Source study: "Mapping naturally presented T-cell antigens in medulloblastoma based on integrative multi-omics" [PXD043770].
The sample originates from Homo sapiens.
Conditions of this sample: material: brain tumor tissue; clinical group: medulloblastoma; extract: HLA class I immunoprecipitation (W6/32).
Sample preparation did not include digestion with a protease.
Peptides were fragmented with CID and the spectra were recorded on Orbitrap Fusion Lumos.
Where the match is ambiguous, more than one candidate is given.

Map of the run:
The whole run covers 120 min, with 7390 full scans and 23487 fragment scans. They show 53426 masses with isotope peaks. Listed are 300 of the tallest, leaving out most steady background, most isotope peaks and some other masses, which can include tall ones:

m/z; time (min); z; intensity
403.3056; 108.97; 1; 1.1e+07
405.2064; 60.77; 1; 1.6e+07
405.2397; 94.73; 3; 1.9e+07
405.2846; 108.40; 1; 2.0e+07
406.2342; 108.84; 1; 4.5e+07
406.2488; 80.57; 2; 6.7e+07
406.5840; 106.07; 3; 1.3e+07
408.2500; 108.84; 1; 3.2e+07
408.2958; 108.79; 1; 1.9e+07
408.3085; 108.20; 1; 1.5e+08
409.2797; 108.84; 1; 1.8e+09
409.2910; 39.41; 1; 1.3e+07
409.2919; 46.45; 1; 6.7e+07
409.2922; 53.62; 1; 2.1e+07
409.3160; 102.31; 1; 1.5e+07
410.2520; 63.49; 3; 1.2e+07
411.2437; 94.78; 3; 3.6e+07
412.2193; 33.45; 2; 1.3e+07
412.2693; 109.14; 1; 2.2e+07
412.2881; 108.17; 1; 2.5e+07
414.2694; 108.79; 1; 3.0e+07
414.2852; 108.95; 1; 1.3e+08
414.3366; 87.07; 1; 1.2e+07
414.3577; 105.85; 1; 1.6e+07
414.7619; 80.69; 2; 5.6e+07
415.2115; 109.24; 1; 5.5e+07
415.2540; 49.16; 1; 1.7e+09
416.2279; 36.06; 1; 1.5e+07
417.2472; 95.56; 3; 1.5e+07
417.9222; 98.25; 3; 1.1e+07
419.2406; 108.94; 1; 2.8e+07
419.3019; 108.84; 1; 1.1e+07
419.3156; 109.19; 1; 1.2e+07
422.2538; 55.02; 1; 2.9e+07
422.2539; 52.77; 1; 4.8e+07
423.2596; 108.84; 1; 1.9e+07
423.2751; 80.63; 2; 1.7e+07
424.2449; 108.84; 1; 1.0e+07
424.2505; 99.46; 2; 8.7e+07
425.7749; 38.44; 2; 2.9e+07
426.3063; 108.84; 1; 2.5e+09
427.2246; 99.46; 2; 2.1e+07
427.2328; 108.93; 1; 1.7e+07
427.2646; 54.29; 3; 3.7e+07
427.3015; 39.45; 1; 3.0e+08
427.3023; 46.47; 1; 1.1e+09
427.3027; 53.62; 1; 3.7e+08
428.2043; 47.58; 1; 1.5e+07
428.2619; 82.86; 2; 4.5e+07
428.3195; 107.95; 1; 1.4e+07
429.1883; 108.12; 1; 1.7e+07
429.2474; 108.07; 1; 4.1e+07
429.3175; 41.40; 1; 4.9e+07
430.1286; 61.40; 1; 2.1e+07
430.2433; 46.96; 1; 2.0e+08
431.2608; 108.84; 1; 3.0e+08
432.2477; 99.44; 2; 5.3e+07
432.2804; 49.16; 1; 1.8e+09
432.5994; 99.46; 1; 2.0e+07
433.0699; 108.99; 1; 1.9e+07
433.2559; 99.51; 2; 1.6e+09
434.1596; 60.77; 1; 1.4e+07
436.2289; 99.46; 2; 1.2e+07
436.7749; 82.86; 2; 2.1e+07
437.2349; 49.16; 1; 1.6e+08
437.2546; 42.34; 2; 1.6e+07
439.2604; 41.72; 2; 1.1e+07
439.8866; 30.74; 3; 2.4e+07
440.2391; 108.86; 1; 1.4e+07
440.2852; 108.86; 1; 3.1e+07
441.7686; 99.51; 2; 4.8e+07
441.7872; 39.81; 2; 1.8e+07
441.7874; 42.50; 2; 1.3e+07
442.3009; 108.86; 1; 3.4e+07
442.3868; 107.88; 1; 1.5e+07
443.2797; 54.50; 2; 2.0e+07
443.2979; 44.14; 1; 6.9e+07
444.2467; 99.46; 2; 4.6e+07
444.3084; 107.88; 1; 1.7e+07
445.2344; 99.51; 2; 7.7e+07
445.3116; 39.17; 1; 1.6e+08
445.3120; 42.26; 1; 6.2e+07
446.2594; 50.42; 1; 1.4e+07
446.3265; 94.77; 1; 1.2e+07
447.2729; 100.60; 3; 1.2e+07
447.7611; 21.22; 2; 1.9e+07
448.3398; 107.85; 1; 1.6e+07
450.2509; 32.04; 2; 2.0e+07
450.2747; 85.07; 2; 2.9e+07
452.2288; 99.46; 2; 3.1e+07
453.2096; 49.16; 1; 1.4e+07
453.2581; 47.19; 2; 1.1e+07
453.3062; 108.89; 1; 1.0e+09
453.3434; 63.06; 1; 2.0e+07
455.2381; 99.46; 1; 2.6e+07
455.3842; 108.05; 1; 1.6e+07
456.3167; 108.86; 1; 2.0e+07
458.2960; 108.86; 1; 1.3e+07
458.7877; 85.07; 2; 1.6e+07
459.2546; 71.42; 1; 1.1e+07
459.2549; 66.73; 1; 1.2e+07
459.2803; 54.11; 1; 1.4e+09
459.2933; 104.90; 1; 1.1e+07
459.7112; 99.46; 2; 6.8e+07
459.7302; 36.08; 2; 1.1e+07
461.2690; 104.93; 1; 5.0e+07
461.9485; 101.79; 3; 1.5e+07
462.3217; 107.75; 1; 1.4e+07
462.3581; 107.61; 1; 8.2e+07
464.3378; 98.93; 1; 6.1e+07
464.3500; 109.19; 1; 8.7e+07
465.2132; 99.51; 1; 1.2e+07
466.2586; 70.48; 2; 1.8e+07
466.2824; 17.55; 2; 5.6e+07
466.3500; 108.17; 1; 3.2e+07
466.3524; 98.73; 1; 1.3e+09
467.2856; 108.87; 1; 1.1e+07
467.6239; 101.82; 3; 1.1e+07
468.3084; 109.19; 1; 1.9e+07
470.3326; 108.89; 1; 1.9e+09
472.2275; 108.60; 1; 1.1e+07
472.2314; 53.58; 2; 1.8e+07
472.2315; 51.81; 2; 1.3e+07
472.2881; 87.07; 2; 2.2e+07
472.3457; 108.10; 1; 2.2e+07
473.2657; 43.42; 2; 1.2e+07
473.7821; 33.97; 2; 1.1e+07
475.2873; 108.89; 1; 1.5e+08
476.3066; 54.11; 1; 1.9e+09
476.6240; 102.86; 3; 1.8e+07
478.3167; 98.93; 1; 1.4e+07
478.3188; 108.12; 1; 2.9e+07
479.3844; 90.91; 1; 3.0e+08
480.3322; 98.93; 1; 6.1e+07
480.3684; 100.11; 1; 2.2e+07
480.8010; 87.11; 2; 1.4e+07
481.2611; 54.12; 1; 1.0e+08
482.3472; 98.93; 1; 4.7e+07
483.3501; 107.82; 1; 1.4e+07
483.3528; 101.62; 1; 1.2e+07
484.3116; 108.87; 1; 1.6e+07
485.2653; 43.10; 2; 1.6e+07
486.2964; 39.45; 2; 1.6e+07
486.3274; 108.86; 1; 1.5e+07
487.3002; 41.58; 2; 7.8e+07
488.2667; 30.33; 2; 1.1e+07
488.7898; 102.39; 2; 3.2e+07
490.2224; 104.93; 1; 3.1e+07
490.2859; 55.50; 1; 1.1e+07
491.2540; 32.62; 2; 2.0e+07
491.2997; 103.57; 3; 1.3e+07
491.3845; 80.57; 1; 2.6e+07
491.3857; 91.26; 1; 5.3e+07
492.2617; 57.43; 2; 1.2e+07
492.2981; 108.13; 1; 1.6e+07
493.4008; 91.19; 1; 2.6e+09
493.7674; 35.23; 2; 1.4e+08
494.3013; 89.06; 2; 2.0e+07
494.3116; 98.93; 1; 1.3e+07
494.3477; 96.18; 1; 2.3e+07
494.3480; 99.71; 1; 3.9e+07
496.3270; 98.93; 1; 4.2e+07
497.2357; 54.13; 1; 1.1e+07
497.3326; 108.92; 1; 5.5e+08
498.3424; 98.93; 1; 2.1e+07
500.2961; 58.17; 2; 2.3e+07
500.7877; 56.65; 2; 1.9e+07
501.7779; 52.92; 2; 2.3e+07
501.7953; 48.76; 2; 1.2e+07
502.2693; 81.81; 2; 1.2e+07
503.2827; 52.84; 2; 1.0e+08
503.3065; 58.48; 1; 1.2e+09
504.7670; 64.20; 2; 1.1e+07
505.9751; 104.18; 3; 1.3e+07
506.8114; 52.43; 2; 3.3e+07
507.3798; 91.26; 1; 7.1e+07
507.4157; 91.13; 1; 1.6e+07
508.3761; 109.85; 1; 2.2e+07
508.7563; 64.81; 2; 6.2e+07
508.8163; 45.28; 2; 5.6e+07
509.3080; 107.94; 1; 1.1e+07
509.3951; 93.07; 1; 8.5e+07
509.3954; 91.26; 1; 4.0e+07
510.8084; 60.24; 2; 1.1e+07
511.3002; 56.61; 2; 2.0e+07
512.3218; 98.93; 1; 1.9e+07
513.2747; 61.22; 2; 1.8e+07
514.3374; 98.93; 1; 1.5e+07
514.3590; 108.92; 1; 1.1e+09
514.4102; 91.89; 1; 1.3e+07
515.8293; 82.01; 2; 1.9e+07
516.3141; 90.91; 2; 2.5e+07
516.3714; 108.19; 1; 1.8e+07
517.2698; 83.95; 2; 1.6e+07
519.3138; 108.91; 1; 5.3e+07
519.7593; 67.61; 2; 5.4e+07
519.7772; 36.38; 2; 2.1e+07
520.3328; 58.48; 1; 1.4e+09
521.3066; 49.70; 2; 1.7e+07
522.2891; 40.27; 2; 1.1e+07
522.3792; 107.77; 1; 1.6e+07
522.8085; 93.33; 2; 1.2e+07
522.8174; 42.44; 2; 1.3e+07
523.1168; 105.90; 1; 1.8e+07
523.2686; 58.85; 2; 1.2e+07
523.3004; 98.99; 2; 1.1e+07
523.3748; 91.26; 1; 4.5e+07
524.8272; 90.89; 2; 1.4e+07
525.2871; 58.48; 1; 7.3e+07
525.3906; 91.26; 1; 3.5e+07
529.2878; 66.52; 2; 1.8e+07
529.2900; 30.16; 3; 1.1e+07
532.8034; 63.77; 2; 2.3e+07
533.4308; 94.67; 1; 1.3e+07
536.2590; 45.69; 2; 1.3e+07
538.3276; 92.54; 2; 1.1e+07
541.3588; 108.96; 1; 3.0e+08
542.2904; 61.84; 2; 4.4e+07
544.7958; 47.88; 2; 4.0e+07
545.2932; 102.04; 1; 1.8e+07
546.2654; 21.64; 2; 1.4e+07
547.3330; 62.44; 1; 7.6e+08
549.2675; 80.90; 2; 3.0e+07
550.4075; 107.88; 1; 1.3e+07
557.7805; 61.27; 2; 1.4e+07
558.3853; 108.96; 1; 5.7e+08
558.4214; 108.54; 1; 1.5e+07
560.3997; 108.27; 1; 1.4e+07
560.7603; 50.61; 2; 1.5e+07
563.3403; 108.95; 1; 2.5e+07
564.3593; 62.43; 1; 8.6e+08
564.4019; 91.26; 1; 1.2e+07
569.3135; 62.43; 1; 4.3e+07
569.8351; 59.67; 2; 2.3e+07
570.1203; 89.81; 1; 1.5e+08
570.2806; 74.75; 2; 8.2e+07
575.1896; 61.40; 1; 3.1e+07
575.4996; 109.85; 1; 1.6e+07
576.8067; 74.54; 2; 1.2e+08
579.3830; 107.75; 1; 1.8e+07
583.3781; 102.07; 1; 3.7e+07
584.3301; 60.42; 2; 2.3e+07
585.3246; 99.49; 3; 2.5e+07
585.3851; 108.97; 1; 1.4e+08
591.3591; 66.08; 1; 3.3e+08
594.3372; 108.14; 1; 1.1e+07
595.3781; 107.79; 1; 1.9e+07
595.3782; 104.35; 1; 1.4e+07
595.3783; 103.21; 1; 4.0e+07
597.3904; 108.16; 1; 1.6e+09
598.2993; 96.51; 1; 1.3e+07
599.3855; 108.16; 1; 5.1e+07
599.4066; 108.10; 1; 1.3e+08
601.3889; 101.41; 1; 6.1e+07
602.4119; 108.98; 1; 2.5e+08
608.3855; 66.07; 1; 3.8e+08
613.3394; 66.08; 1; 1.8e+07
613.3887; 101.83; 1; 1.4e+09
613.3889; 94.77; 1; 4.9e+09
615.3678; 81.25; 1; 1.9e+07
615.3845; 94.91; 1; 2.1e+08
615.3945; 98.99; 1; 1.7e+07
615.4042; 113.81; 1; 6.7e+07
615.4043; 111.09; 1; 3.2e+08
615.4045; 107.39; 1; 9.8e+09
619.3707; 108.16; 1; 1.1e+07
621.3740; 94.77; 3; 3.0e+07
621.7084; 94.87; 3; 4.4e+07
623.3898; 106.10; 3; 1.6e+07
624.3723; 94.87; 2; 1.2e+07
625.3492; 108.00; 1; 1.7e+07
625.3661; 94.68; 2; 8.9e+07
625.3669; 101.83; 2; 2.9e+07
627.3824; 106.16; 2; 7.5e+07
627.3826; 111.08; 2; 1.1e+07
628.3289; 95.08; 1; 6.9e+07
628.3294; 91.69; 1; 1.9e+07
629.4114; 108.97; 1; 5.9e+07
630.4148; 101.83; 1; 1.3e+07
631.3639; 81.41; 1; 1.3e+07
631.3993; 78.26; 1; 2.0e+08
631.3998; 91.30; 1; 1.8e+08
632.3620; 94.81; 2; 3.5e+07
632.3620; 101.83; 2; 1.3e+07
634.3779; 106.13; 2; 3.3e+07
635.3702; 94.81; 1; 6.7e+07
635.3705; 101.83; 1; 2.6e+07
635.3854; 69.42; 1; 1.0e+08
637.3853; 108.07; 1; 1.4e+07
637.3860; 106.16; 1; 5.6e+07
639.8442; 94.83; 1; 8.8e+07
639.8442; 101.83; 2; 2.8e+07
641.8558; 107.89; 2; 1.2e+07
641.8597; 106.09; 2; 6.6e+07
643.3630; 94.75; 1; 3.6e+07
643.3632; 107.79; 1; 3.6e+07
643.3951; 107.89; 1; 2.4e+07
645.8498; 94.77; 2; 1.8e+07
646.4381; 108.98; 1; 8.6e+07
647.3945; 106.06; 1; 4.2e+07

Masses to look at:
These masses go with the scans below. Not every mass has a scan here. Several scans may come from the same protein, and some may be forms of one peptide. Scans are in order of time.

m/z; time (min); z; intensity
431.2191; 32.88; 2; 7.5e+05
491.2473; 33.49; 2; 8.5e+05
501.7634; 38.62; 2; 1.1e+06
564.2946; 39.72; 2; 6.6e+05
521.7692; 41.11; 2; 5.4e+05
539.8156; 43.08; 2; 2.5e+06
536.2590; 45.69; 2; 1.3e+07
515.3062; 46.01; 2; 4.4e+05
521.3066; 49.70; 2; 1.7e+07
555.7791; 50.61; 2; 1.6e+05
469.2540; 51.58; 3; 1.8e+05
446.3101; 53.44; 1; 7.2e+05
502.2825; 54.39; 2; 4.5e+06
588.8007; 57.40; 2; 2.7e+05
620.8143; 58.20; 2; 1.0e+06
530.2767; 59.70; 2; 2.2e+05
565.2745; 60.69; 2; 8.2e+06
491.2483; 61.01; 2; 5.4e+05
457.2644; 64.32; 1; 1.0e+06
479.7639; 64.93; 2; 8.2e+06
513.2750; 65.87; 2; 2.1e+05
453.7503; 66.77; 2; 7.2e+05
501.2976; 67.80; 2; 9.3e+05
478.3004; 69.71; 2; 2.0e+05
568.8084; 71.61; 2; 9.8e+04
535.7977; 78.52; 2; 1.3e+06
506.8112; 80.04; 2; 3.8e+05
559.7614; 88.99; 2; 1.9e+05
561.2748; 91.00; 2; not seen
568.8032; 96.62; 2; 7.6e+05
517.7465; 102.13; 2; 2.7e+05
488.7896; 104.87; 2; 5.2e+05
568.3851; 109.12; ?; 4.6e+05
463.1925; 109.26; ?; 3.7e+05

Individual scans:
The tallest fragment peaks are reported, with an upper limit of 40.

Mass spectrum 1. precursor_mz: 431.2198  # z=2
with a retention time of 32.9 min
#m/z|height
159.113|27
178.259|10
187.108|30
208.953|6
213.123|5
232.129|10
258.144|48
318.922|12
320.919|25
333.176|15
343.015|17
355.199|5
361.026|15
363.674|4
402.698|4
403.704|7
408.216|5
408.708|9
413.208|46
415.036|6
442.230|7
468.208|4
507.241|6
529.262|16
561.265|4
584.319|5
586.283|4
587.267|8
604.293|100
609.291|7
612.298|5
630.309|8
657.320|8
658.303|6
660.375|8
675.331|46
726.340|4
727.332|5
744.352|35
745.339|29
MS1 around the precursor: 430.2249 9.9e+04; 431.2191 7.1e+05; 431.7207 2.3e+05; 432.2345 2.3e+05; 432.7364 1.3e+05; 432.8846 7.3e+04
Ion assignments: 232.129 = y2 +NV | 333.176 = y3 +T | 507.241 = y5 +SS | 604.293 = y6 +P | 675.331 = y7 +A | 187.108 = b2 +SV | 258.144 = b3 +A | 355.199 = b4 +P | 442.230 = b5 +S | 529.262 = b6 +S | 630.309 = b7 +T | 744.352 = b8 +N | 586.283 = y6-H2O | 587.267 = y6-NH3 | 657.320 = y7-H2O | 658.303 = y7-NH3 | 612.298 = b7-H2O | 726.340 = b8-H2O | 727.332 = b8-NH3 | 159.113 = a2
Best match: SVAPSSTNV (confident, 98%)
From: Large proline-rich protein BAG6 (BAG6, P46379)

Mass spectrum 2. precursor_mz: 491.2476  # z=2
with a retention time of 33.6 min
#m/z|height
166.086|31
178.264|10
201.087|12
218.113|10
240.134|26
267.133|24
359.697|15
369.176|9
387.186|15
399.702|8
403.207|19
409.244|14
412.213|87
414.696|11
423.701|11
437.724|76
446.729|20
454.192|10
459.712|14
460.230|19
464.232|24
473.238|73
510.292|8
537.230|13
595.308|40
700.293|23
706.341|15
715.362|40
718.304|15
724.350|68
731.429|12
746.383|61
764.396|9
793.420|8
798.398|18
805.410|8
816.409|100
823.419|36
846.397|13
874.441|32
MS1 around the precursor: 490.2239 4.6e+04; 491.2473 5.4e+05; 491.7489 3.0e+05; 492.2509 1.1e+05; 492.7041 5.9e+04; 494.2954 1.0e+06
Ion assignments: 166.086 = y1 +F | 267.133 = y2 +T | 595.308 = y5 +KEA | 724.350 = y6 +E | 823.419 = y7 +V | 412.213 = y7++ | 387.186 = b4 | 715.362 = b7 +KEA | 816.409 = b8 +T | 706.341 = y6-H2O | 805.410 = y7-H2O | 403.207 = y7-H2O++ | 240.134 = b3-H2O | 369.176 = b4-H2O | 798.398 = b8-H2O | 399.702 = b8-H2O++ | 201.087 = internal EA
Best match: GTVEKEATF (confident, 99%)
From: Cold shock domain-containing protein E1 (CSDE1, O75534)

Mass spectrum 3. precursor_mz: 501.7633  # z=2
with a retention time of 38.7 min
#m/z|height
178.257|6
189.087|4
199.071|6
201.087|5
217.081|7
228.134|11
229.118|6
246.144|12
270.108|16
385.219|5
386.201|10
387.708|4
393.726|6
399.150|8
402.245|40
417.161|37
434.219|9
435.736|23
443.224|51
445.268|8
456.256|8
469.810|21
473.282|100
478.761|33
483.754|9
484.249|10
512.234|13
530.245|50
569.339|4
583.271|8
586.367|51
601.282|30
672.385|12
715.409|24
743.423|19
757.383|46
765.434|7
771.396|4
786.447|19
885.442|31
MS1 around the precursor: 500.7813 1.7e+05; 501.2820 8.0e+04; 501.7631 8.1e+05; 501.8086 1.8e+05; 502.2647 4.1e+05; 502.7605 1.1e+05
Ion assignments: 246.144 = y2 +QV | 402.245 = y3 +R | 473.282 = y4 +A | 586.367 = y5 +I | 715.409 = y6 +E | 786.447 = y7 +A | 393.726 = y7++ | 217.081 = b2 +DT | 417.161 = b4 +AE | 530.245 = b5 +I | 601.282 = b6 +A | 757.383 = b7 +R | 885.442 = b8 +Q | 443.224 = b8++ | 228.134 = y2-H2O | 229.118 = y2-NH3 | 385.219 = y3-NH3 | 456.256 = y4-NH3 | 569.339 = y5-NH3 | 435.736 = y8-NH3++ | 199.071 = b2-H2O | 270.108 = b3-H2O | 399.150 = b4-H2O | 512.234 = b5-H2O | 583.271 = b6-H2O | 434.219 = b8-H2O++ | 189.087 = a2 | 201.087 = internal AE
Best match: DTAEIARQV (confident, 99%)
From: Homeobox protein cut-like 1 (CUX1, P39880)

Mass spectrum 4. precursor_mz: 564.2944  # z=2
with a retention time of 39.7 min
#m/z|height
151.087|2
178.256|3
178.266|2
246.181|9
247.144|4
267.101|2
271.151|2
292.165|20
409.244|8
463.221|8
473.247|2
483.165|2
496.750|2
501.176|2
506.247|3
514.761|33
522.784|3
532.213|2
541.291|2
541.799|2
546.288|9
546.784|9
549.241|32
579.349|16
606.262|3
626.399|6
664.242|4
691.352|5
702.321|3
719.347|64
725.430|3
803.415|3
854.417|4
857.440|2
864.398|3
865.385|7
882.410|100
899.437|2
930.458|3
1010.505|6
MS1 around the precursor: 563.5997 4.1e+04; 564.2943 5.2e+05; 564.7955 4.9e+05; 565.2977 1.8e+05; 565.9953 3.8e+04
Ion assignments: 246.181 = y2 +KV | 409.244 = y3 +Y | 579.349 = y5 +GI | 857.440 = y7 +YD | 271.151 = b2 +NR | 549.241 = b4 +YD | 606.262 = b5 +G | 719.347 = b6 +I | 882.410 = b7 +Y | 1010.505 = b8 +K | 532.213 = b4-NH3 | 702.321 = b6-NH3 | 864.398 = b7-H2O | 865.385 = b7-NH3 | 496.750 = b8-H2O++ | 691.352 = a6 | 854.417 = a7 | 292.165 = internal YK
Best match: NRYDGIYKV (confident, 99%)
From: E3 ubiquitin-protein ligase UHRF1 (UHRF1, Q96T88) (or a close relative)

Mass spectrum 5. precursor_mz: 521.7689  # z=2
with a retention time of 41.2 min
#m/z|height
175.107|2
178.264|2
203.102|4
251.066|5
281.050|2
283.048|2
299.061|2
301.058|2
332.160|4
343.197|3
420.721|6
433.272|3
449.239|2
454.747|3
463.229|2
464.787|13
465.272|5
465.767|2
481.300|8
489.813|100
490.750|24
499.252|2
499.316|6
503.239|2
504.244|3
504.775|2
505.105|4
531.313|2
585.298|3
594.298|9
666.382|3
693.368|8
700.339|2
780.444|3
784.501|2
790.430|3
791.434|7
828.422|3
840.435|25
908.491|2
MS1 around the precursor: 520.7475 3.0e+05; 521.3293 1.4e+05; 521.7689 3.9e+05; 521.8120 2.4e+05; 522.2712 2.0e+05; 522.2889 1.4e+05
Ion assignments: 343.197 = y3 +PQV | 594.298 = y5 +NH | 693.368 = y6 +V | 840.435 = y7 +F | 420.721 = y7++ | 203.102 = b2 +TT | 449.239 = b4 +FV | 700.339 = b6 +NH | 463.229 = b8++ +PQ | 332.160 = b3-H2O | 175.107 = a2
Best match: TTFVNHPQV (confident, 99%)
From: Protein SET (SET, Q01105) (or a close relative)

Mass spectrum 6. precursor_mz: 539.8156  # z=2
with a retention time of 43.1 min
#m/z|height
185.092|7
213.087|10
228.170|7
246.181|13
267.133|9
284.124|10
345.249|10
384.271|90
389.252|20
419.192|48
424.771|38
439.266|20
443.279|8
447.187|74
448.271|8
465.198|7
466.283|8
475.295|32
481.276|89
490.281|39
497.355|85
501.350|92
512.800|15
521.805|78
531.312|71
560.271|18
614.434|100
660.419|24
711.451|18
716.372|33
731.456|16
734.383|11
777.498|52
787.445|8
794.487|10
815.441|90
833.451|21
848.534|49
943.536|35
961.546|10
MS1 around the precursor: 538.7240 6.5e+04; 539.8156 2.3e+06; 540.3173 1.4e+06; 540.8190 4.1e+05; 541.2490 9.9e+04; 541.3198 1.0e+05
Ion assignments: 246.181 = y2 +KV | 345.249 = y3 +V | 501.350 = y4 +R | 614.434 = y5 +I | 777.498 = y6 +Y | 389.252 = y6++ | 848.534 = y7 +A | 424.771 = y7++ | 475.295 = y8++ +T | 465.198 = b4 | 734.383 = b6 +IR | 833.451 = b7 +V | 961.546 = b8 +K | 481.276 = b8++ | 228.170 = y2-H2O | 213.087 = b2-H2O | 284.124 = b3-H2O | 447.187 = b4-H2O | 560.271 = b5-H2O | 716.372 = b6-H2O | 815.441 = b7-H2O | 943.536 = b8-H2O | 384.271 = internal RVK | 497.355 = internal IRVK
Best match: ETAYIRVKV (confident, 99%)
From: Serine/arginine-rich splicing factor 1 (SRSF1, Q07955)

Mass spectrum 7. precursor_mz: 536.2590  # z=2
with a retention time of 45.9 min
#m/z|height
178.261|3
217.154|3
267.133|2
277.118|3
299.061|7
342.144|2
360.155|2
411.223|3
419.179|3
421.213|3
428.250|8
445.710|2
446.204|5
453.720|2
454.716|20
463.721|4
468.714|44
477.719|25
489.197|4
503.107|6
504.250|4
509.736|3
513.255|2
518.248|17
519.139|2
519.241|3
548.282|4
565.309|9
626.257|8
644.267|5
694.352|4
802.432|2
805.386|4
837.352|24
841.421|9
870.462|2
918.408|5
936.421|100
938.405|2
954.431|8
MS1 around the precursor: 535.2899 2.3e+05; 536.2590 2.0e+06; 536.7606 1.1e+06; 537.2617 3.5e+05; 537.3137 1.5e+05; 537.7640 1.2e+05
Ion assignments: 217.154 = y2 +VV | 428.250 = y4 +PN | 565.309 = y5 +H | 694.352 = y6 +E | 841.421 = y7 +F | 421.213 = y7++ | 644.267 = b5 | 954.431 = b8 +PNV | 477.719 = b8++ | 411.223 = y4-NH3 | 548.282 = y5-NH3 | 360.155 = b3-H2O | 489.197 = b4-H2O | 626.257 = b5-H2O | 837.352 = b7-H2O | 419.179 = b7-H2O++ | 936.421 = b8-H2O | 468.714 = b8-H2O++ | 277.118 = internal FE
Best match: ETFEHPNVV (confident, 99%)
From: Cyclin-dependent kinase 6 (CDK6, Q00534)

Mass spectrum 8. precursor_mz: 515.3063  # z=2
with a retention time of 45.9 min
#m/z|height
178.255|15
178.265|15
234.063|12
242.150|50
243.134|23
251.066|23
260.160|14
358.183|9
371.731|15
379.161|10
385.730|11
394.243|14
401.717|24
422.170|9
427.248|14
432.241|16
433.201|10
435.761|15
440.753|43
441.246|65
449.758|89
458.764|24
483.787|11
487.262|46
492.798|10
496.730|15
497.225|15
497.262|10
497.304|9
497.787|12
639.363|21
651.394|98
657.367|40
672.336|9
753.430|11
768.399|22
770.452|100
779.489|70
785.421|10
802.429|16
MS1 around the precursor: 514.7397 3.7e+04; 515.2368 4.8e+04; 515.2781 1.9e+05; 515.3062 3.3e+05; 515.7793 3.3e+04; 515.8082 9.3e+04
Ion assignments: 260.160 = y2 +QL | 487.262 = b4 | 657.367 = b6 +GL | 770.452 = b7 +L | 385.730 = b7++ | 449.758 = b8++ +Q | 242.150 = y2-H2O | 243.134 = y2-NH3 | 639.363 = b6-H2O | 753.430 = b7-NH3 | 440.753 = b8-H2O++ | 441.246 = b8-NH3++
Best match: KRSDGLLQL (confident, 99%)
From: Pleckstrin homology-like domain family A member 1 (PHLDA1, Q8WV24)

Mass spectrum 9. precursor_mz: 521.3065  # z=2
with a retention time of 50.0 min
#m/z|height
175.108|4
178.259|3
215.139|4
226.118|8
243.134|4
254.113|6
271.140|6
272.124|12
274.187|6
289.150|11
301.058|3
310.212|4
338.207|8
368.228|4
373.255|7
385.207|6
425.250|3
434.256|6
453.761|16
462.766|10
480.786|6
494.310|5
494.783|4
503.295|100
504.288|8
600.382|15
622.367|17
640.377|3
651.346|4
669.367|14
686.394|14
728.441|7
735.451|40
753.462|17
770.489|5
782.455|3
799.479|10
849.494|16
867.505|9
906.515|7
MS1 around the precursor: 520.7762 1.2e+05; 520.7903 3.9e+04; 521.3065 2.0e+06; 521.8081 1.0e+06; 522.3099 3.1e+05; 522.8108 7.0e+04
Ion assignments: 274.187 = y2 +RV | 373.255 = y3 +V | 600.382 = y6 +GGI | 728.441 = y7 +Q | 462.766 = b9++ | 651.346 = b7-H2O | 906.515 = b9-H2O | 453.761 = b9-H2O++
Best match: EAIQGGIVRV (possible, 60%); EIAQGGIVRV (unlikely, 35%)
The order of two neighbouring residues is in doubt.
From: Platelet endothelial cell adhesion molecule (PECAM1, P16284), if the peptide is right
Probably co-isolated: ELIRQAALQ (2+), giving 243.134 = b2 | 640.377 = b5 | 686.394 = y6 | 782.455 = b7 | 799.479 = y7

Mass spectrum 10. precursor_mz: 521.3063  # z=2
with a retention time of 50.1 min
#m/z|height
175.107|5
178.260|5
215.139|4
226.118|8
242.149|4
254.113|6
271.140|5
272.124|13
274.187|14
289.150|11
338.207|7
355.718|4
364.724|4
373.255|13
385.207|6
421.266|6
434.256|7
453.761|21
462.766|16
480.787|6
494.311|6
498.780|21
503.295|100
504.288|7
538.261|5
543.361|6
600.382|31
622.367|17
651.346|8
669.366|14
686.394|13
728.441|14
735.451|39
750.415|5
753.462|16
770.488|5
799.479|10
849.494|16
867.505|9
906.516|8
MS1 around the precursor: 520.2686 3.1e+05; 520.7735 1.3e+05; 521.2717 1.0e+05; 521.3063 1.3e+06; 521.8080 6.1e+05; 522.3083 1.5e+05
Ion assignments: 274.187 = y2 +RV | 373.255 = y3 +V | 543.361 = y5 +GI | 600.382 = y6 +G | 728.441 = y7 +Q | 364.724 = y7++ | 421.266 = y8++ +I | 462.766 = b9++ | 538.261 = b6-H2O | 651.346 = b7-H2O | 750.415 = b8-H2O | 906.516 = b9-H2O | 453.761 = b9-H2O++
Best match: EAIQGGIVRV (confident, 99%)
From: Platelet endothelial cell adhesion molecule (PECAM1, P16284)

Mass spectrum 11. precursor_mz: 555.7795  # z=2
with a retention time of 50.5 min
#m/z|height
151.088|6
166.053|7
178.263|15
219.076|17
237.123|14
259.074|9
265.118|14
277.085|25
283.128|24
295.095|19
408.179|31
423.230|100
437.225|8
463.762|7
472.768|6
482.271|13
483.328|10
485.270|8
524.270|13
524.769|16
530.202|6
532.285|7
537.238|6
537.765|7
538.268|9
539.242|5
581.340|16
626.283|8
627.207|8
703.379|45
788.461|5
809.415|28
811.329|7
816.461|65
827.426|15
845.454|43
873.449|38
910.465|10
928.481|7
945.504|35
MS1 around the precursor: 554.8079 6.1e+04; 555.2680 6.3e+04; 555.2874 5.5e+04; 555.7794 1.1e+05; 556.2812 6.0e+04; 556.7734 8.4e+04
Ion assignments: 166.053 = y1 +M(+15.99) | 295.095 = y2 +E | 408.179 = y3 +I | 626.283 = y5 +AF | 485.270 = b4 | 703.379 = b6 +AF | 816.461 = b7 +I | 945.504 = b8 +E | 277.085 = y2-H2O | 537.238 = y4-H2O | 928.481 = b8-NH3 | 788.461 = a7
Best match: KINEAFIEM(+15.99) (confident, 99%)
From: Matrin-3 (MATR3, P43243)

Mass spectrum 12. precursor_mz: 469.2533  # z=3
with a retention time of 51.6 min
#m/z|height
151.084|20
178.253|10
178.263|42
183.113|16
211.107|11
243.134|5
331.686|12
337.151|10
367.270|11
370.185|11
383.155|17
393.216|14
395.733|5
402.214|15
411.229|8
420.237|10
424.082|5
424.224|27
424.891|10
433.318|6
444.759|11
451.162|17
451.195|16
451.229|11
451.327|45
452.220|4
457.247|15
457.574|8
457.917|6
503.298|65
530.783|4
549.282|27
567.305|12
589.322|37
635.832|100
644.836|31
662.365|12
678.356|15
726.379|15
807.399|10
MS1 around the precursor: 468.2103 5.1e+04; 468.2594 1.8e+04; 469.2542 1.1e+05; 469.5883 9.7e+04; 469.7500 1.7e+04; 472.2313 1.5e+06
Ion assignments: 402.214 = y3 +FHV | 549.282 = y4 +F | 662.365 = y5 +L | 331.686 = y5++ | 395.733 = y6++ +K | 503.298 = y8++ +SK | 589.322 = y10++ +GD | 393.216 = y10+++ | 644.836 = b11++ | 211.107 = b2-H2O | 383.155 = b4-H2O | 726.379 = b7-H2O | 420.237 = b8-H2O++ | 567.305 = b10-H2O++ | 635.832 = b11-H2O++
Best match: EVGDSKKLFFHV (confident, 99%)
From: Cold shock domain-containing protein E1 (CSDE1, O75534)

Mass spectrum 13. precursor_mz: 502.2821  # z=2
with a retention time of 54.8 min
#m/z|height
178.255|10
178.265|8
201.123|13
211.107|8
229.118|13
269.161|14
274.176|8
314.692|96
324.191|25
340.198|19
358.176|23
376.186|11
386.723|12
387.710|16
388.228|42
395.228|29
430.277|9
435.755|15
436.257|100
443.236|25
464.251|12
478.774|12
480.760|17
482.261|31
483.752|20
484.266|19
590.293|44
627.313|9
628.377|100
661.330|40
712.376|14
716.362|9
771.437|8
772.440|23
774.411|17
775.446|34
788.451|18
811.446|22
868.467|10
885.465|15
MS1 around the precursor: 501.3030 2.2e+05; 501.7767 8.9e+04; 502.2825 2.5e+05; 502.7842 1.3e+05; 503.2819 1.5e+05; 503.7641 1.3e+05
Ion assignments: 274.176 = y3 +VGV | 430.277 = y4 +R | 628.377 = y6 +PT | 314.692 = y6++ | 775.446 = y7 +F | 388.228 = y7++ | 229.118 = b2 +EV | 376.186 = b3 +F | 211.107 = b2-H2O | 358.176 = b3-H2O | 712.376 = b6-H2O | 811.446 = b7-H2O | 868.467 = b8-H2O | 201.123 = a2
Best match: EVFPTRVGV (confident, 99%)
From: MOB kinase activator 3C (MOB3C, Q70IA8)
Probably co-isolated: EVIASYAHL (2+), giving 269.161 = y2 | 340.198 = y3 | 590.293 = y5 | 661.330 = y6 | 774.411 = y7

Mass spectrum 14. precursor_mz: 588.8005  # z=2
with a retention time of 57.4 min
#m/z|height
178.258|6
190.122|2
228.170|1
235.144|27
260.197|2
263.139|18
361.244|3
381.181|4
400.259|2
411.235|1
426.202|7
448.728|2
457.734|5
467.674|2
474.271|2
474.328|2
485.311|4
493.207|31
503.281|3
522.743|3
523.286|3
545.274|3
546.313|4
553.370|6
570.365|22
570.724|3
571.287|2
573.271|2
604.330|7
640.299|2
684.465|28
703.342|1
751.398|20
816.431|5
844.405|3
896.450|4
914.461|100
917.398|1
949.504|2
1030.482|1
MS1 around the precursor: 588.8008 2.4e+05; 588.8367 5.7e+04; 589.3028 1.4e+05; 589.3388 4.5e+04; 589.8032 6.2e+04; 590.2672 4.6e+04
Ion assignments: 260.197 = y2 +LK | 503.281 = y4 +NE | 604.330 = y5 +T | 751.398 = y6 +F | 914.461 = y7 +Y | 457.734 = y7++ | 263.139 = b2 +YV | 426.202 = b3 +Y | 573.271 = b4 +F | 917.398 = b7 +TNE | 1030.482 = b8 +L | 896.450 = y7-H2O | 448.728 = y7-H2O++ | 235.144 = a2 | 545.274 = a4
Best match: YVYFTNELK (confident, 99%)
From: Tumor necrosis factor ligand superfamily member 10 (TNFSF10, P50591)

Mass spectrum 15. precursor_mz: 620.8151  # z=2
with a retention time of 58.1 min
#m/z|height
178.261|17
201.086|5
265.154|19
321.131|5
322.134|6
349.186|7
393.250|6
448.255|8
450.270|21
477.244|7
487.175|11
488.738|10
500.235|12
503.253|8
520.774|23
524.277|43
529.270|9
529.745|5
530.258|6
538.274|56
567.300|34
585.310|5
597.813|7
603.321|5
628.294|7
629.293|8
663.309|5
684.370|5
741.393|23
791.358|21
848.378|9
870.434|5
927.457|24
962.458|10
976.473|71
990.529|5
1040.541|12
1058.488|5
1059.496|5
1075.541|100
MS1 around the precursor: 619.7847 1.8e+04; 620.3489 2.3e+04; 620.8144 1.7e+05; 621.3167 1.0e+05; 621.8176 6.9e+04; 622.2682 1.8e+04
Ion assignments: 265.154 = y2 +VF | 393.250 = y3 +K | 450.270 = y4 +G | 684.370 = y6 +AY | 741.393 = y7 +G | 870.434 = y8 +E | 927.457 = y9 +G | 1040.541 = y10 +I | 520.774 = y10++ | 201.086 = b2 +AE | 500.235 = b5 +IGE | 628.294 = b7 +GA | 791.358 = b8 +Y | 848.378 = b9 +G | 976.473 = b10 +K | 488.738 = b10++ | 1075.541 = b11 +V | 538.274 = b11++ | 529.270 = b11-H2O++ | 349.186 = internal YGK | 448.255 = internal YGKV
Best match: AEIGEGAYGKVF (confident, 99%)
From: Cyclin-dependent kinase 6 (CDK6, Q00534)

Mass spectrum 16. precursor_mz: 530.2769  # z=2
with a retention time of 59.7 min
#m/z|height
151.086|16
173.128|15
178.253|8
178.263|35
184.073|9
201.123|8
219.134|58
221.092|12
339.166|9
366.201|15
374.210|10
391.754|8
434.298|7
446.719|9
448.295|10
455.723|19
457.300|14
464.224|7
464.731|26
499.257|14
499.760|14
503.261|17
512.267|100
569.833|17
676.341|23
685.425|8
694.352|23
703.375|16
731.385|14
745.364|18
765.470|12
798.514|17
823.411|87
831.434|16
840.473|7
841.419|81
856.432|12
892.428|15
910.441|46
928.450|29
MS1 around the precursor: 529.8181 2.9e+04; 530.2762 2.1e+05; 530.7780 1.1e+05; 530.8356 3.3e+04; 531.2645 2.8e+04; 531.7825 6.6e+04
Ion assignments: 219.134 = y2 +SI | 366.201 = y3 +F | 703.375 = y6 +SHI | 831.434 = y7 +Q | 694.352 = b6 | 841.419 = b7 +F | 928.450 = b8 +S | 464.731 = b8++ | 339.166 = b3-H2O | 676.341 = b6-H2O | 823.411 = b7-H2O | 910.441 = b8-H2O | 455.723 = b8-H2O++ | 201.123 = a2
Best match: EVQSHIFSI (confident, 98%)
From: Probable phospholipid-transporting ATPase IIA (ATP9A, O75110)

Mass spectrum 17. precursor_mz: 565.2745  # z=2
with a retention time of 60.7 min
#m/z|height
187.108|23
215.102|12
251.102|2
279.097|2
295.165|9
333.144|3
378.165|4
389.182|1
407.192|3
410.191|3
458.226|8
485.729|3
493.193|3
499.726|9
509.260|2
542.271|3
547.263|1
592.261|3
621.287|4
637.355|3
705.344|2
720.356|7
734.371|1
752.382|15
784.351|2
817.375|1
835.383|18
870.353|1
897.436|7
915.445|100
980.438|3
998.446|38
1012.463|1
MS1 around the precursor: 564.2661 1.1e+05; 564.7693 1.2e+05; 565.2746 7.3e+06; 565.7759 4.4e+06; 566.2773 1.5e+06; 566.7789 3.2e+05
Ion assignments: 295.165 = y2 +YL | 410.191 = y3 +D | 509.260 = y4 +V | 637.355 = y5 +K | 752.382 = y6 +D | 915.445 = y7 +Y | 458.226 = y7++ | 215.102 = b2 +DV | 378.165 = b3 +Y | 493.193 = b4 +D | 621.287 = b5 +K | 720.356 = b6 +V | 835.383 = b7 +D | 998.446 = b8 +Y | 499.726 = b8++ | 734.371 = y6-H2O | 897.436 = y7-H2O | 817.375 = b7-H2O | 980.438 = b8-H2O | 187.108 = a2 | 251.102 = internal YD-CO | 279.097 = internal YD | 407.192 = internal YDK
Best match: DVYDKVDYL (confident, 99%)
From: Flotillin-2 (FLOT2, Q14254)

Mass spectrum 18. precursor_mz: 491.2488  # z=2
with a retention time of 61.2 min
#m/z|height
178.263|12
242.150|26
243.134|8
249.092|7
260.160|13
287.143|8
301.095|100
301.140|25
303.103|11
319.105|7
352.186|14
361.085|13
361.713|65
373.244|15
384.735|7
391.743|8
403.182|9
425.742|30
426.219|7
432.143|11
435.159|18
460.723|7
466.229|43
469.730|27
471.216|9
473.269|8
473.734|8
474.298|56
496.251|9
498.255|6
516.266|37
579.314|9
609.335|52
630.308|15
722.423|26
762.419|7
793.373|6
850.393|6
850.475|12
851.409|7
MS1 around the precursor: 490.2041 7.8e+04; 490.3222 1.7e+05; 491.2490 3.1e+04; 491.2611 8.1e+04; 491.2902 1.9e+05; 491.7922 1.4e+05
Ion assignments: 352.186 = y3 +YGL | 466.229 = y4 +N | 579.314 = y5 +L | 403.182 = b4 | 516.266 = b5 +L | 630.308 = b6 +N | 793.373 = b7 +Y | 850.393 = b8 +G | 498.255 = b5-H2O
Best match: TTAELNYGL (confident, 99%)
From: Zinc finger MYM-type protein 2 (ZMYM2, Q9UBW7)

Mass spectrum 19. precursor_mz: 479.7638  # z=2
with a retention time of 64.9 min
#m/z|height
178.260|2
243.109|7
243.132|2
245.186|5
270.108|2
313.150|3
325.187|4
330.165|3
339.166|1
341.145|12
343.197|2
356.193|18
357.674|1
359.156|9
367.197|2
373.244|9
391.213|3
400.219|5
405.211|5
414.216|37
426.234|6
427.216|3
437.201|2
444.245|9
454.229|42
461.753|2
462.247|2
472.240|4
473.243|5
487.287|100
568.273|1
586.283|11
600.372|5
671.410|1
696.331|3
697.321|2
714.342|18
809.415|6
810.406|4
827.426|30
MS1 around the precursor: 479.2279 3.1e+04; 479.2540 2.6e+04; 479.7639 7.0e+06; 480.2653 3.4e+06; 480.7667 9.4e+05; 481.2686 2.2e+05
Ion assignments: 245.186 = y2 +IL | 373.244 = y3 +Q | 487.287 = y4 +N | 600.372 = y5 +I | 671.410 = y6 +A | 359.156 = b4 | 472.240 = b5 +I | 586.283 = b6 +N | 714.342 = b7 +Q | 827.426 = b8 +I | 270.108 = b3-H2O | 341.145 = b4-H2O | 454.229 = b5-H2O | 568.273 = b6-H2O | 696.331 = b7-H2O | 697.321 = b7-NH3 | 809.415 = b8-H2O | 810.406 = b8-NH3 | 444.245 = a5 | 243.109 = internal NQ | 343.197 = internal SAAI | 356.193 = internal INQ
Best match: ESAAINQIL (probable, 90%); EQTLNQLL (unlikely, 5%)
The fragments do not clearly separate these candidates.
From: Lymphoid enhancer-binding factor 1 (LEF1, Q9UJU2) (or a close relative)

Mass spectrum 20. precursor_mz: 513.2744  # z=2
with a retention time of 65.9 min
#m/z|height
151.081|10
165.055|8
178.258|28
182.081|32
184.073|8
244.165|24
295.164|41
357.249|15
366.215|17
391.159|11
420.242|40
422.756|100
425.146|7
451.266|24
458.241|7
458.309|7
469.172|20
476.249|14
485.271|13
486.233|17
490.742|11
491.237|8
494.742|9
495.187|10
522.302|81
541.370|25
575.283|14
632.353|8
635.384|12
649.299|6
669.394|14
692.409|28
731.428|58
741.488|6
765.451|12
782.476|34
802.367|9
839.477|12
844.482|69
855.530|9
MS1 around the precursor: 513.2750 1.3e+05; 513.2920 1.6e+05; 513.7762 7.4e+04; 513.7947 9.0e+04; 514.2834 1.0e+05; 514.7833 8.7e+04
Ion assignments: 182.081 = y1 +Y | 295.164 = y2 +L | 451.266 = y3 +R | 522.302 = y4 +A | 635.384 = y5 +L | 692.409 = y6 +G | 839.477 = y7 +F | 420.242 = y7++ | 391.159 = b4 | 575.283 = b6 +LA | 486.233 = b5-H2O
Best match: ADFGLARLY (possible, 50%); ADFGLARIY (possible, 50%)
I/L variants: identical fragment masses.
From: Cyclin-dependent kinase 6 (CDK6, Q00534) (or a close relative)

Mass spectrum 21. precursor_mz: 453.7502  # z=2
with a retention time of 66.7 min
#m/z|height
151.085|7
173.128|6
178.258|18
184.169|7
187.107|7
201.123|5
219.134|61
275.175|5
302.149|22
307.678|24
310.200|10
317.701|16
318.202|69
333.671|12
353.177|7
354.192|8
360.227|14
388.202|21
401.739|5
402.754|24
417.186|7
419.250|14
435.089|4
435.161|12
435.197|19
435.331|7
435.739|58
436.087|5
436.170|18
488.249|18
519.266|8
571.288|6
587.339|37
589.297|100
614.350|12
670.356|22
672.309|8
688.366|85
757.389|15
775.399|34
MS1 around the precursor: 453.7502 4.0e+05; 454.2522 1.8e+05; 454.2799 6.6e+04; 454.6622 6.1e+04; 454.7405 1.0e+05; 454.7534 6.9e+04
Ion assignments: 219.134 = y2 +SL | 318.202 = y3 +V | 419.250 = y4 +T | 587.339 = y6 +PA | 488.249 = b5 | 589.297 = b6 +T | 688.366 = b7 +V | 775.399 = b8 +S | 201.123 = y2-H2O | 302.149 = b3-H2O | 571.288 = b6-H2O | 670.356 = b7-H2O | 757.389 = b8-H2O | 187.107 = internal VS
Best match: FTAPATVSL (confident, 99%)
From: Transmembrane and ubiquitin-like domain-containing protein 2 (TMUB2, Q71RG4)

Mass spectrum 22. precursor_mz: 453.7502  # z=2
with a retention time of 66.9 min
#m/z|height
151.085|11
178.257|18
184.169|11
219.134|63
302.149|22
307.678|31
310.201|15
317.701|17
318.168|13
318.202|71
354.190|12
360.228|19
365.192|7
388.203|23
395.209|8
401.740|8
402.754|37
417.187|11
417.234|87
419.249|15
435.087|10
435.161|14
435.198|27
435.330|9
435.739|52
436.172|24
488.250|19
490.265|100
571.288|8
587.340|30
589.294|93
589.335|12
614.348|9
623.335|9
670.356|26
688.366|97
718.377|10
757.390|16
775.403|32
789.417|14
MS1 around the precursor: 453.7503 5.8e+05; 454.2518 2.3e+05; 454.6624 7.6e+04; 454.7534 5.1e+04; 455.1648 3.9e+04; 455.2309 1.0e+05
Same precursor as scan 21 and at about the same time. Shared peaks include scan 21's b5, b6, b7, b8, y2, y3, y4 and y6.
Ion assignments: 219.134 = y2 +SL | 318.202 = y3 +V | 419.249 = y4 +T | 587.340 = y6 +PA | 488.250 = b5 | 589.294 = b6 +T | 688.366 = b7 +V | 775.403 = b8 +S | 302.149 = b3-H2O | 571.288 = b6-H2O | 670.356 = b7-H2O | 757.390 = b8-H2O
Best match: FTAPATVSL (probable, 95%)
From: Transmembrane and ubiquitin-like domain-containing protein 2 (TMUB2, Q71RG4)

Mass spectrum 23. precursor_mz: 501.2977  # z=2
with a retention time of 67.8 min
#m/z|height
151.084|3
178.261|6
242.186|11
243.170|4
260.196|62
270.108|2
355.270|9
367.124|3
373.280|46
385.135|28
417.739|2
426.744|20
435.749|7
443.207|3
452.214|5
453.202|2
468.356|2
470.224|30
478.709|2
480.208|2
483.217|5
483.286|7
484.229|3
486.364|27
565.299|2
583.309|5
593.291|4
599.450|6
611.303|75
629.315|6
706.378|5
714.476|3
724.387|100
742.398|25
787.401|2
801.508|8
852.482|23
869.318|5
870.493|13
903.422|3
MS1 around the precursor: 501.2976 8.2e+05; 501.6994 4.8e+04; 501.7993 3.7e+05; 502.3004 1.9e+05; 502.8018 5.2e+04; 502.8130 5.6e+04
Ion assignments: 260.196 = y2 +KL | 373.280 = y3 +I | 486.364 = y4 +I | 599.450 = y5 +L | 714.476 = y6 +D | 801.508 = y7 +S | 629.315 = b6 | 742.398 = b7 +I | 870.493 = b8 +K | 435.749 = b8++ | 242.186 = y2-H2O | 243.170 = y2-NH3 | 355.270 = y3-H2O | 468.356 = y4-H2O | 270.108 = b3-H2O | 385.135 = b4-H2O | 611.303 = b6-H2O | 724.387 = b7-H2O | 852.482 = b8-H2O | 426.744 = b8-H2O++
Best match: EASDLIIKL (confident, 99%)
From: Serine/threonine-protein kinase LATS1 (LATS1, O95835)

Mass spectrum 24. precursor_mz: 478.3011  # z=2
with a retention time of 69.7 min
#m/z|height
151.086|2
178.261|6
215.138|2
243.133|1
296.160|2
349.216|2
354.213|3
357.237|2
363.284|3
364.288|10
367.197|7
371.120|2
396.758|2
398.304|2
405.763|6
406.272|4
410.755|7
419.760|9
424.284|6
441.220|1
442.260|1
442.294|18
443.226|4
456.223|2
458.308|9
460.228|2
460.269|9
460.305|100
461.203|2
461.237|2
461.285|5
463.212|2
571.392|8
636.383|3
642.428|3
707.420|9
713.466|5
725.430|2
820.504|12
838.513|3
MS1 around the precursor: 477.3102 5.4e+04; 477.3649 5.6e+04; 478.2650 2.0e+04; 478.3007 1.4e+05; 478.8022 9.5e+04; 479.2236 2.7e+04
Ion assignments: 458.308 = y4 | 571.392 = y5 +L | 642.428 = y6 +A | 713.466 = y7 +A | 357.237 = y7++ | 243.133 = b2 +EL | 725.430 = b7 | 838.513 = b8 +L | 419.760 = b8++ | 296.160 = b3-H2O | 367.197 = b4-H2O | 636.383 = b6-H2O | 707.420 = b7-H2O | 354.213 = b7-H2O++ | 820.504 = b8-H2O | 410.755 = b8-H2O++ | 215.138 = a2
Best match: ELAALRALV (confident, 99%)
From: Nestin (NES, P48681)

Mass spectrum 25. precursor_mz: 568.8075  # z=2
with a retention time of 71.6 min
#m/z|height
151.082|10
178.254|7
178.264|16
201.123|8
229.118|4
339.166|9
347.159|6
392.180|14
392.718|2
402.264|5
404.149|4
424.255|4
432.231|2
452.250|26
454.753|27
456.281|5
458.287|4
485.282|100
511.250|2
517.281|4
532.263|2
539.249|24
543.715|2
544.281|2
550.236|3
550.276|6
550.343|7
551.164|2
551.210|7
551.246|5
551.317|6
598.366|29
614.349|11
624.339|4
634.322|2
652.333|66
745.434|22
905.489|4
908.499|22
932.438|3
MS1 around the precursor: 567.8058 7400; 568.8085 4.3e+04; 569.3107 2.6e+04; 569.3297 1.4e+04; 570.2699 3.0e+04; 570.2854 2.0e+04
Ion assignments: 485.282 = y4 | 598.366 = y5 +I | 745.434 = y6 +F | 908.499 = y7 +Y | 454.753 = y7++ | 229.118 = b2 +DI | 392.180 = b3 +Y | 539.249 = b4 +F | 652.333 = b5 +I | 905.489 = b7 +PR | 634.322 = b5-H2O | 201.123 = a2 | 624.339 = a5
Best match: DIYFIPRNV (confident, 99%)
From: Lysine-specific demethylase 9 (RSBN1, Q5VWQ0) (or a close relative)

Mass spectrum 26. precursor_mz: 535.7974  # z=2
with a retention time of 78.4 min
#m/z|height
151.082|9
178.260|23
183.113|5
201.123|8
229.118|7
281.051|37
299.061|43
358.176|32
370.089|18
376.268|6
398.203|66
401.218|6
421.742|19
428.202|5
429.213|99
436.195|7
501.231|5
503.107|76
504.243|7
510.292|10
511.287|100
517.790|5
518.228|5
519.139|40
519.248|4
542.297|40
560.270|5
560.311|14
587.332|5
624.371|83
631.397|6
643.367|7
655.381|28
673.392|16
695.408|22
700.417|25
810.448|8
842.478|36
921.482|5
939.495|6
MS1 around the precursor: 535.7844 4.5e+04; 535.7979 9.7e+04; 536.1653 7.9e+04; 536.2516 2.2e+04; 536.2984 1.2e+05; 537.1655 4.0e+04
Ion assignments: 398.203 = y3 +HEL | 511.287 = y4 +I | 624.371 = y5 +L | 695.408 = y6 +A | 842.478 = y7 +F | 421.742 = y7++ | 229.118 = b2 +EV | 560.311 = b5 +FAL | 673.392 = b6 +I | 810.448 = b7 +H | 939.495 = b8 +E | 358.176 = b3-H2O | 429.213 = b4-H2O | 542.297 = b5-H2O | 655.381 = b6-H2O | 921.482 = b8-H2O | 201.123 = a2
Best match: EVFALIHEL (confident, 99%)
From: HMG domain-containing protein 3 (HMGXB3, Q12766)

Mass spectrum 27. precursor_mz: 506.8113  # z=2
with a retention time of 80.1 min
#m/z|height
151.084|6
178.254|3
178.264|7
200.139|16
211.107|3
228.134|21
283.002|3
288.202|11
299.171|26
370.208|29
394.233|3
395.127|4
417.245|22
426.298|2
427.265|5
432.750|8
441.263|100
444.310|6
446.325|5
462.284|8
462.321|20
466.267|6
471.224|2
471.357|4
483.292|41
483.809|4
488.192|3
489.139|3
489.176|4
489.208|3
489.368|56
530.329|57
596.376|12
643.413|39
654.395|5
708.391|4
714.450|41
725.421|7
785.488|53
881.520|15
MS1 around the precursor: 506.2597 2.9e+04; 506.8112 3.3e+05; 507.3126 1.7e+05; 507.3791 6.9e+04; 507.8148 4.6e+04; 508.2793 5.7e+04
Ion assignments: 288.202 = y2 +RL | 417.245 = y3 +E | 530.329 = y4 +I | 643.413 = y5 +I | 714.450 = y6 +A | 785.488 = y7 +A | 228.134 = b2 +NL | 299.171 = b3 +A | 370.208 = b4 +A | 483.292 = b5 +I | 596.376 = b6 +I | 725.421 = b7 +E | 881.520 = b8 +R | 441.263 = b8++ | 211.107 = b2-NH3 | 466.267 = b5-NH3 | 708.391 = b7-NH3 | 432.750 = b8-NH3++ | 200.139 = a2
Best match: NLAAIIERL (confident, 99%)
From: Stathmin-2 (STMN2, Q93045)

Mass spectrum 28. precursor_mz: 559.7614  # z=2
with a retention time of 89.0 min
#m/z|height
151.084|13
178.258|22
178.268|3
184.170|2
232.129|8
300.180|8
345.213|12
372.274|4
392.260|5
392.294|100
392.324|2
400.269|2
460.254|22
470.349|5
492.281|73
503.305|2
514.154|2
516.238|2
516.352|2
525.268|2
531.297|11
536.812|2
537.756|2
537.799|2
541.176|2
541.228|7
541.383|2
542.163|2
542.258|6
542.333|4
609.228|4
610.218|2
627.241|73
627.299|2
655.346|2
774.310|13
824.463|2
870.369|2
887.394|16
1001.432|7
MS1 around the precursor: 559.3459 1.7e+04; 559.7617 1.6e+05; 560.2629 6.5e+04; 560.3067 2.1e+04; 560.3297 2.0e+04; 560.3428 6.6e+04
Ion assignments: 232.129 = y2 +NV | 345.213 = y3 +I | 492.281 = y4 +F | 655.346 = y5 +Y | 627.241 = b5 | 774.310 = b6 +F | 887.394 = b7 +I | 1001.432 = b8 +N | 609.228 = b5-H2O | 610.218 = b5-NH3 | 870.369 = b7-NH3
Best match: DSFNYFINV (confident, 99%)
From: DNA-directed RNA polymerase III subunit RPC2 (POLR3B, Q9NW08)

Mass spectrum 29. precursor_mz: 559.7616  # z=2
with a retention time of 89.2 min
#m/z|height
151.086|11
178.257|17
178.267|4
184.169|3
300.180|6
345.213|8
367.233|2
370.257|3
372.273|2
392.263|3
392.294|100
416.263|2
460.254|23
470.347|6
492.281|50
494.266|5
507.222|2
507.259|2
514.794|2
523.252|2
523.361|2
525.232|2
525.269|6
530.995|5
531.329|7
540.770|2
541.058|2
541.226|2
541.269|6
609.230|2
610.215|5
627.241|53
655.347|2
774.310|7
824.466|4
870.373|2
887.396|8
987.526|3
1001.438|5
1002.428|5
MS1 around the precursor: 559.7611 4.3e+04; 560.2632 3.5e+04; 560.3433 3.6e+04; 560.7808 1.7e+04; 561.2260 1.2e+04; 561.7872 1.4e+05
Same precursor as scan 28 and at about the same time. Recurring here: that scan's b5, b6, b7, b8, y3, y4 and y5.
Ion assignments: 345.213 = y3 +INV | 492.281 = y4 +F | 655.347 = y5 +Y | 627.241 = b5 | 774.310 = b6 +F | 887.396 = b7 +I | 1001.438 = b8 +N | 609.230 = b5-H2O | 610.215 = b5-NH3 | 870.373 = b7-NH3
Best match: DSFNYFINV (confident, 99%)
From: DNA-directed RNA polymerase III subunit RPC2 (POLR3B, Q9NW08)

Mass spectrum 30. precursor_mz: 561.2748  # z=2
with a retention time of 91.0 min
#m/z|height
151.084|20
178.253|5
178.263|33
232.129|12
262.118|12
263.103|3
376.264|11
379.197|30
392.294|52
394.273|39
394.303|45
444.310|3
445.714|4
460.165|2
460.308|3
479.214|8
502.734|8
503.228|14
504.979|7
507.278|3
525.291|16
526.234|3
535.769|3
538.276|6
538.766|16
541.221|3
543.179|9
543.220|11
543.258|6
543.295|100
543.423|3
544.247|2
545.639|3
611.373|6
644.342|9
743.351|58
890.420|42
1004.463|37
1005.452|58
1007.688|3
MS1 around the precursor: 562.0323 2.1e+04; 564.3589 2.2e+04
Ion assignments: none made
Best match: none found

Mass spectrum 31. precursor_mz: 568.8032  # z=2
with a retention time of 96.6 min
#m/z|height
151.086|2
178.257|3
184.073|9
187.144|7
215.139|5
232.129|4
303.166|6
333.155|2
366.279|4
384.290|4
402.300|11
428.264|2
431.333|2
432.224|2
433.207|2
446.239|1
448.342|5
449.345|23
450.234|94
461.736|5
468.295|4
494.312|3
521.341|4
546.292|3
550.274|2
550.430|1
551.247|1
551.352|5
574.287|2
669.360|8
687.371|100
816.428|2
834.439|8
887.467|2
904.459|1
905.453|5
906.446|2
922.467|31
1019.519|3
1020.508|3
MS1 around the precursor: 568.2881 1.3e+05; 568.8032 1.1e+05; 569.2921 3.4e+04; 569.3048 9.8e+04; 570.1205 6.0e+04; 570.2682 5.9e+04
Ion assignments: 232.129 = y2 +NV | 303.166 = y3 +A | 450.234 = y4 +F | 922.467 = y8 | 215.139 = b2 +TI | 574.287 = b5 +PDF | 687.371 = b6 +I | 834.439 = b7 +F | 1019.519 = b9 +AN | 432.224 = y4-H2O | 433.207 = y4-NH3 | 546.292 = y5-NH3 | 904.459 = y8-H2O | 669.360 = b6-H2O | 816.428 = b7-H2O | 887.467 = b8-H2O | 187.144 = a2 | 333.155 = internal FAN | 446.239 = internal IFAN
Best match: TIPDFIFANV (confident, 99%)
From: C-X-C chemokine receptor type 4 (CXCR4, P61073)

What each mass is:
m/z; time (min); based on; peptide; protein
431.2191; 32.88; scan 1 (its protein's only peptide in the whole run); SVAPSSTNV; BAG6 (rests on one peptide)
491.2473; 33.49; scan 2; GTVEKEATF; CSDE1
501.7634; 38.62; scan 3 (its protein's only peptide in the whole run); DTAEIARQV; CUX1 (rests on one peptide)
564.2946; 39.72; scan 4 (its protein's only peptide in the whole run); NRYDGIYKV; UHRF1 (or a close relative) (rests on one peptide)
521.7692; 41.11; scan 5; TTFVNHPQV; SET (or a close relative)
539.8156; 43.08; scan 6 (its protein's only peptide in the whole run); ETAYIRVKV; SRSF1 (rests on one peptide)
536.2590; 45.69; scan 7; ETFEHPNVV; CDK6
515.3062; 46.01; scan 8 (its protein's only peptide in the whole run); KRSDGLLQL; PHLDA1 (rests on one peptide)
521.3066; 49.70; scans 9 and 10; EAIQGGIVRV; PECAM1
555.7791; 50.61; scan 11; KINEAFIEM(+15.99); MATR3
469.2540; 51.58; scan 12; EVGDSKKLFFHV; CSDE1
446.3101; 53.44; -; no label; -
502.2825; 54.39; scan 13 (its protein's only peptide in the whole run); EVFPTRVGV; MOB3C (rests on one peptide)
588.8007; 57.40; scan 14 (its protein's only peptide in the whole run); YVYFTNELK; TNFSF10 (rests on one peptide)
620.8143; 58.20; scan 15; AEIGEGAYGKVF; CDK6
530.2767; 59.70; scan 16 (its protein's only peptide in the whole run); EVQSHIFSI; ATP9A (rests on one peptide)
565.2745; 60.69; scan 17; DVYDKVDYL; FLOT2
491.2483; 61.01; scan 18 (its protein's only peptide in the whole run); TTAELNYGL; ZMYM2 (rests on one peptide)
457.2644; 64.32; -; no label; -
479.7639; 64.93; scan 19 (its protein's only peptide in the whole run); ESAAINQIL; LEF1 (or a close relative) (rests on one peptide)
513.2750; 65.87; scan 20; ADFGLARLY (I or L uncertain); CDK6 (or a close relative)
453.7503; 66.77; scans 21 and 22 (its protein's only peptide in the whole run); FTAPATVSL; TMUB2 (rests on one peptide)
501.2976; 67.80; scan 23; EASDLIIKL; LATS1
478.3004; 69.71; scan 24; ELAALRALV; NES
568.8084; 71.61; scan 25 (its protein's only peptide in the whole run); DIYFIPRNV; RSBN1 (or a close relative) (rests on one peptide)
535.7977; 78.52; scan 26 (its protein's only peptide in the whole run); EVFALIHEL; HMGXB3 (rests on one peptide)
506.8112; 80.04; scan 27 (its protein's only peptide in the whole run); NLAAIIERL; STMN2 (rests on one peptide)
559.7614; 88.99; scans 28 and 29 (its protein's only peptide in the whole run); DSFNYFINV; POLR3B (rests on one peptide)
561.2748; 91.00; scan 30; no label; -
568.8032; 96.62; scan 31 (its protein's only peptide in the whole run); TIPDFIFANV; CXCR4 (rests on one peptide)
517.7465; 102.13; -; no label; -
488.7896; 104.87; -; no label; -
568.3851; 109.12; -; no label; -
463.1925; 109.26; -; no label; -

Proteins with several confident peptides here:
- Scans 2 and 12: 2 peptides of Cold shock domain-containing protein E1 (CSDE1, O75534). These scans cover residues 430-438 and 691-702 of its 798 residues.
- Scans 7, 15 and 20: 3 peptides of Cyclin-dependent kinase 6 (CDK6, Q00534). These scans cover residues 17-28, 69-77 and 162-170 of its 326 residues. 1 of the peptides could also come from a close relative.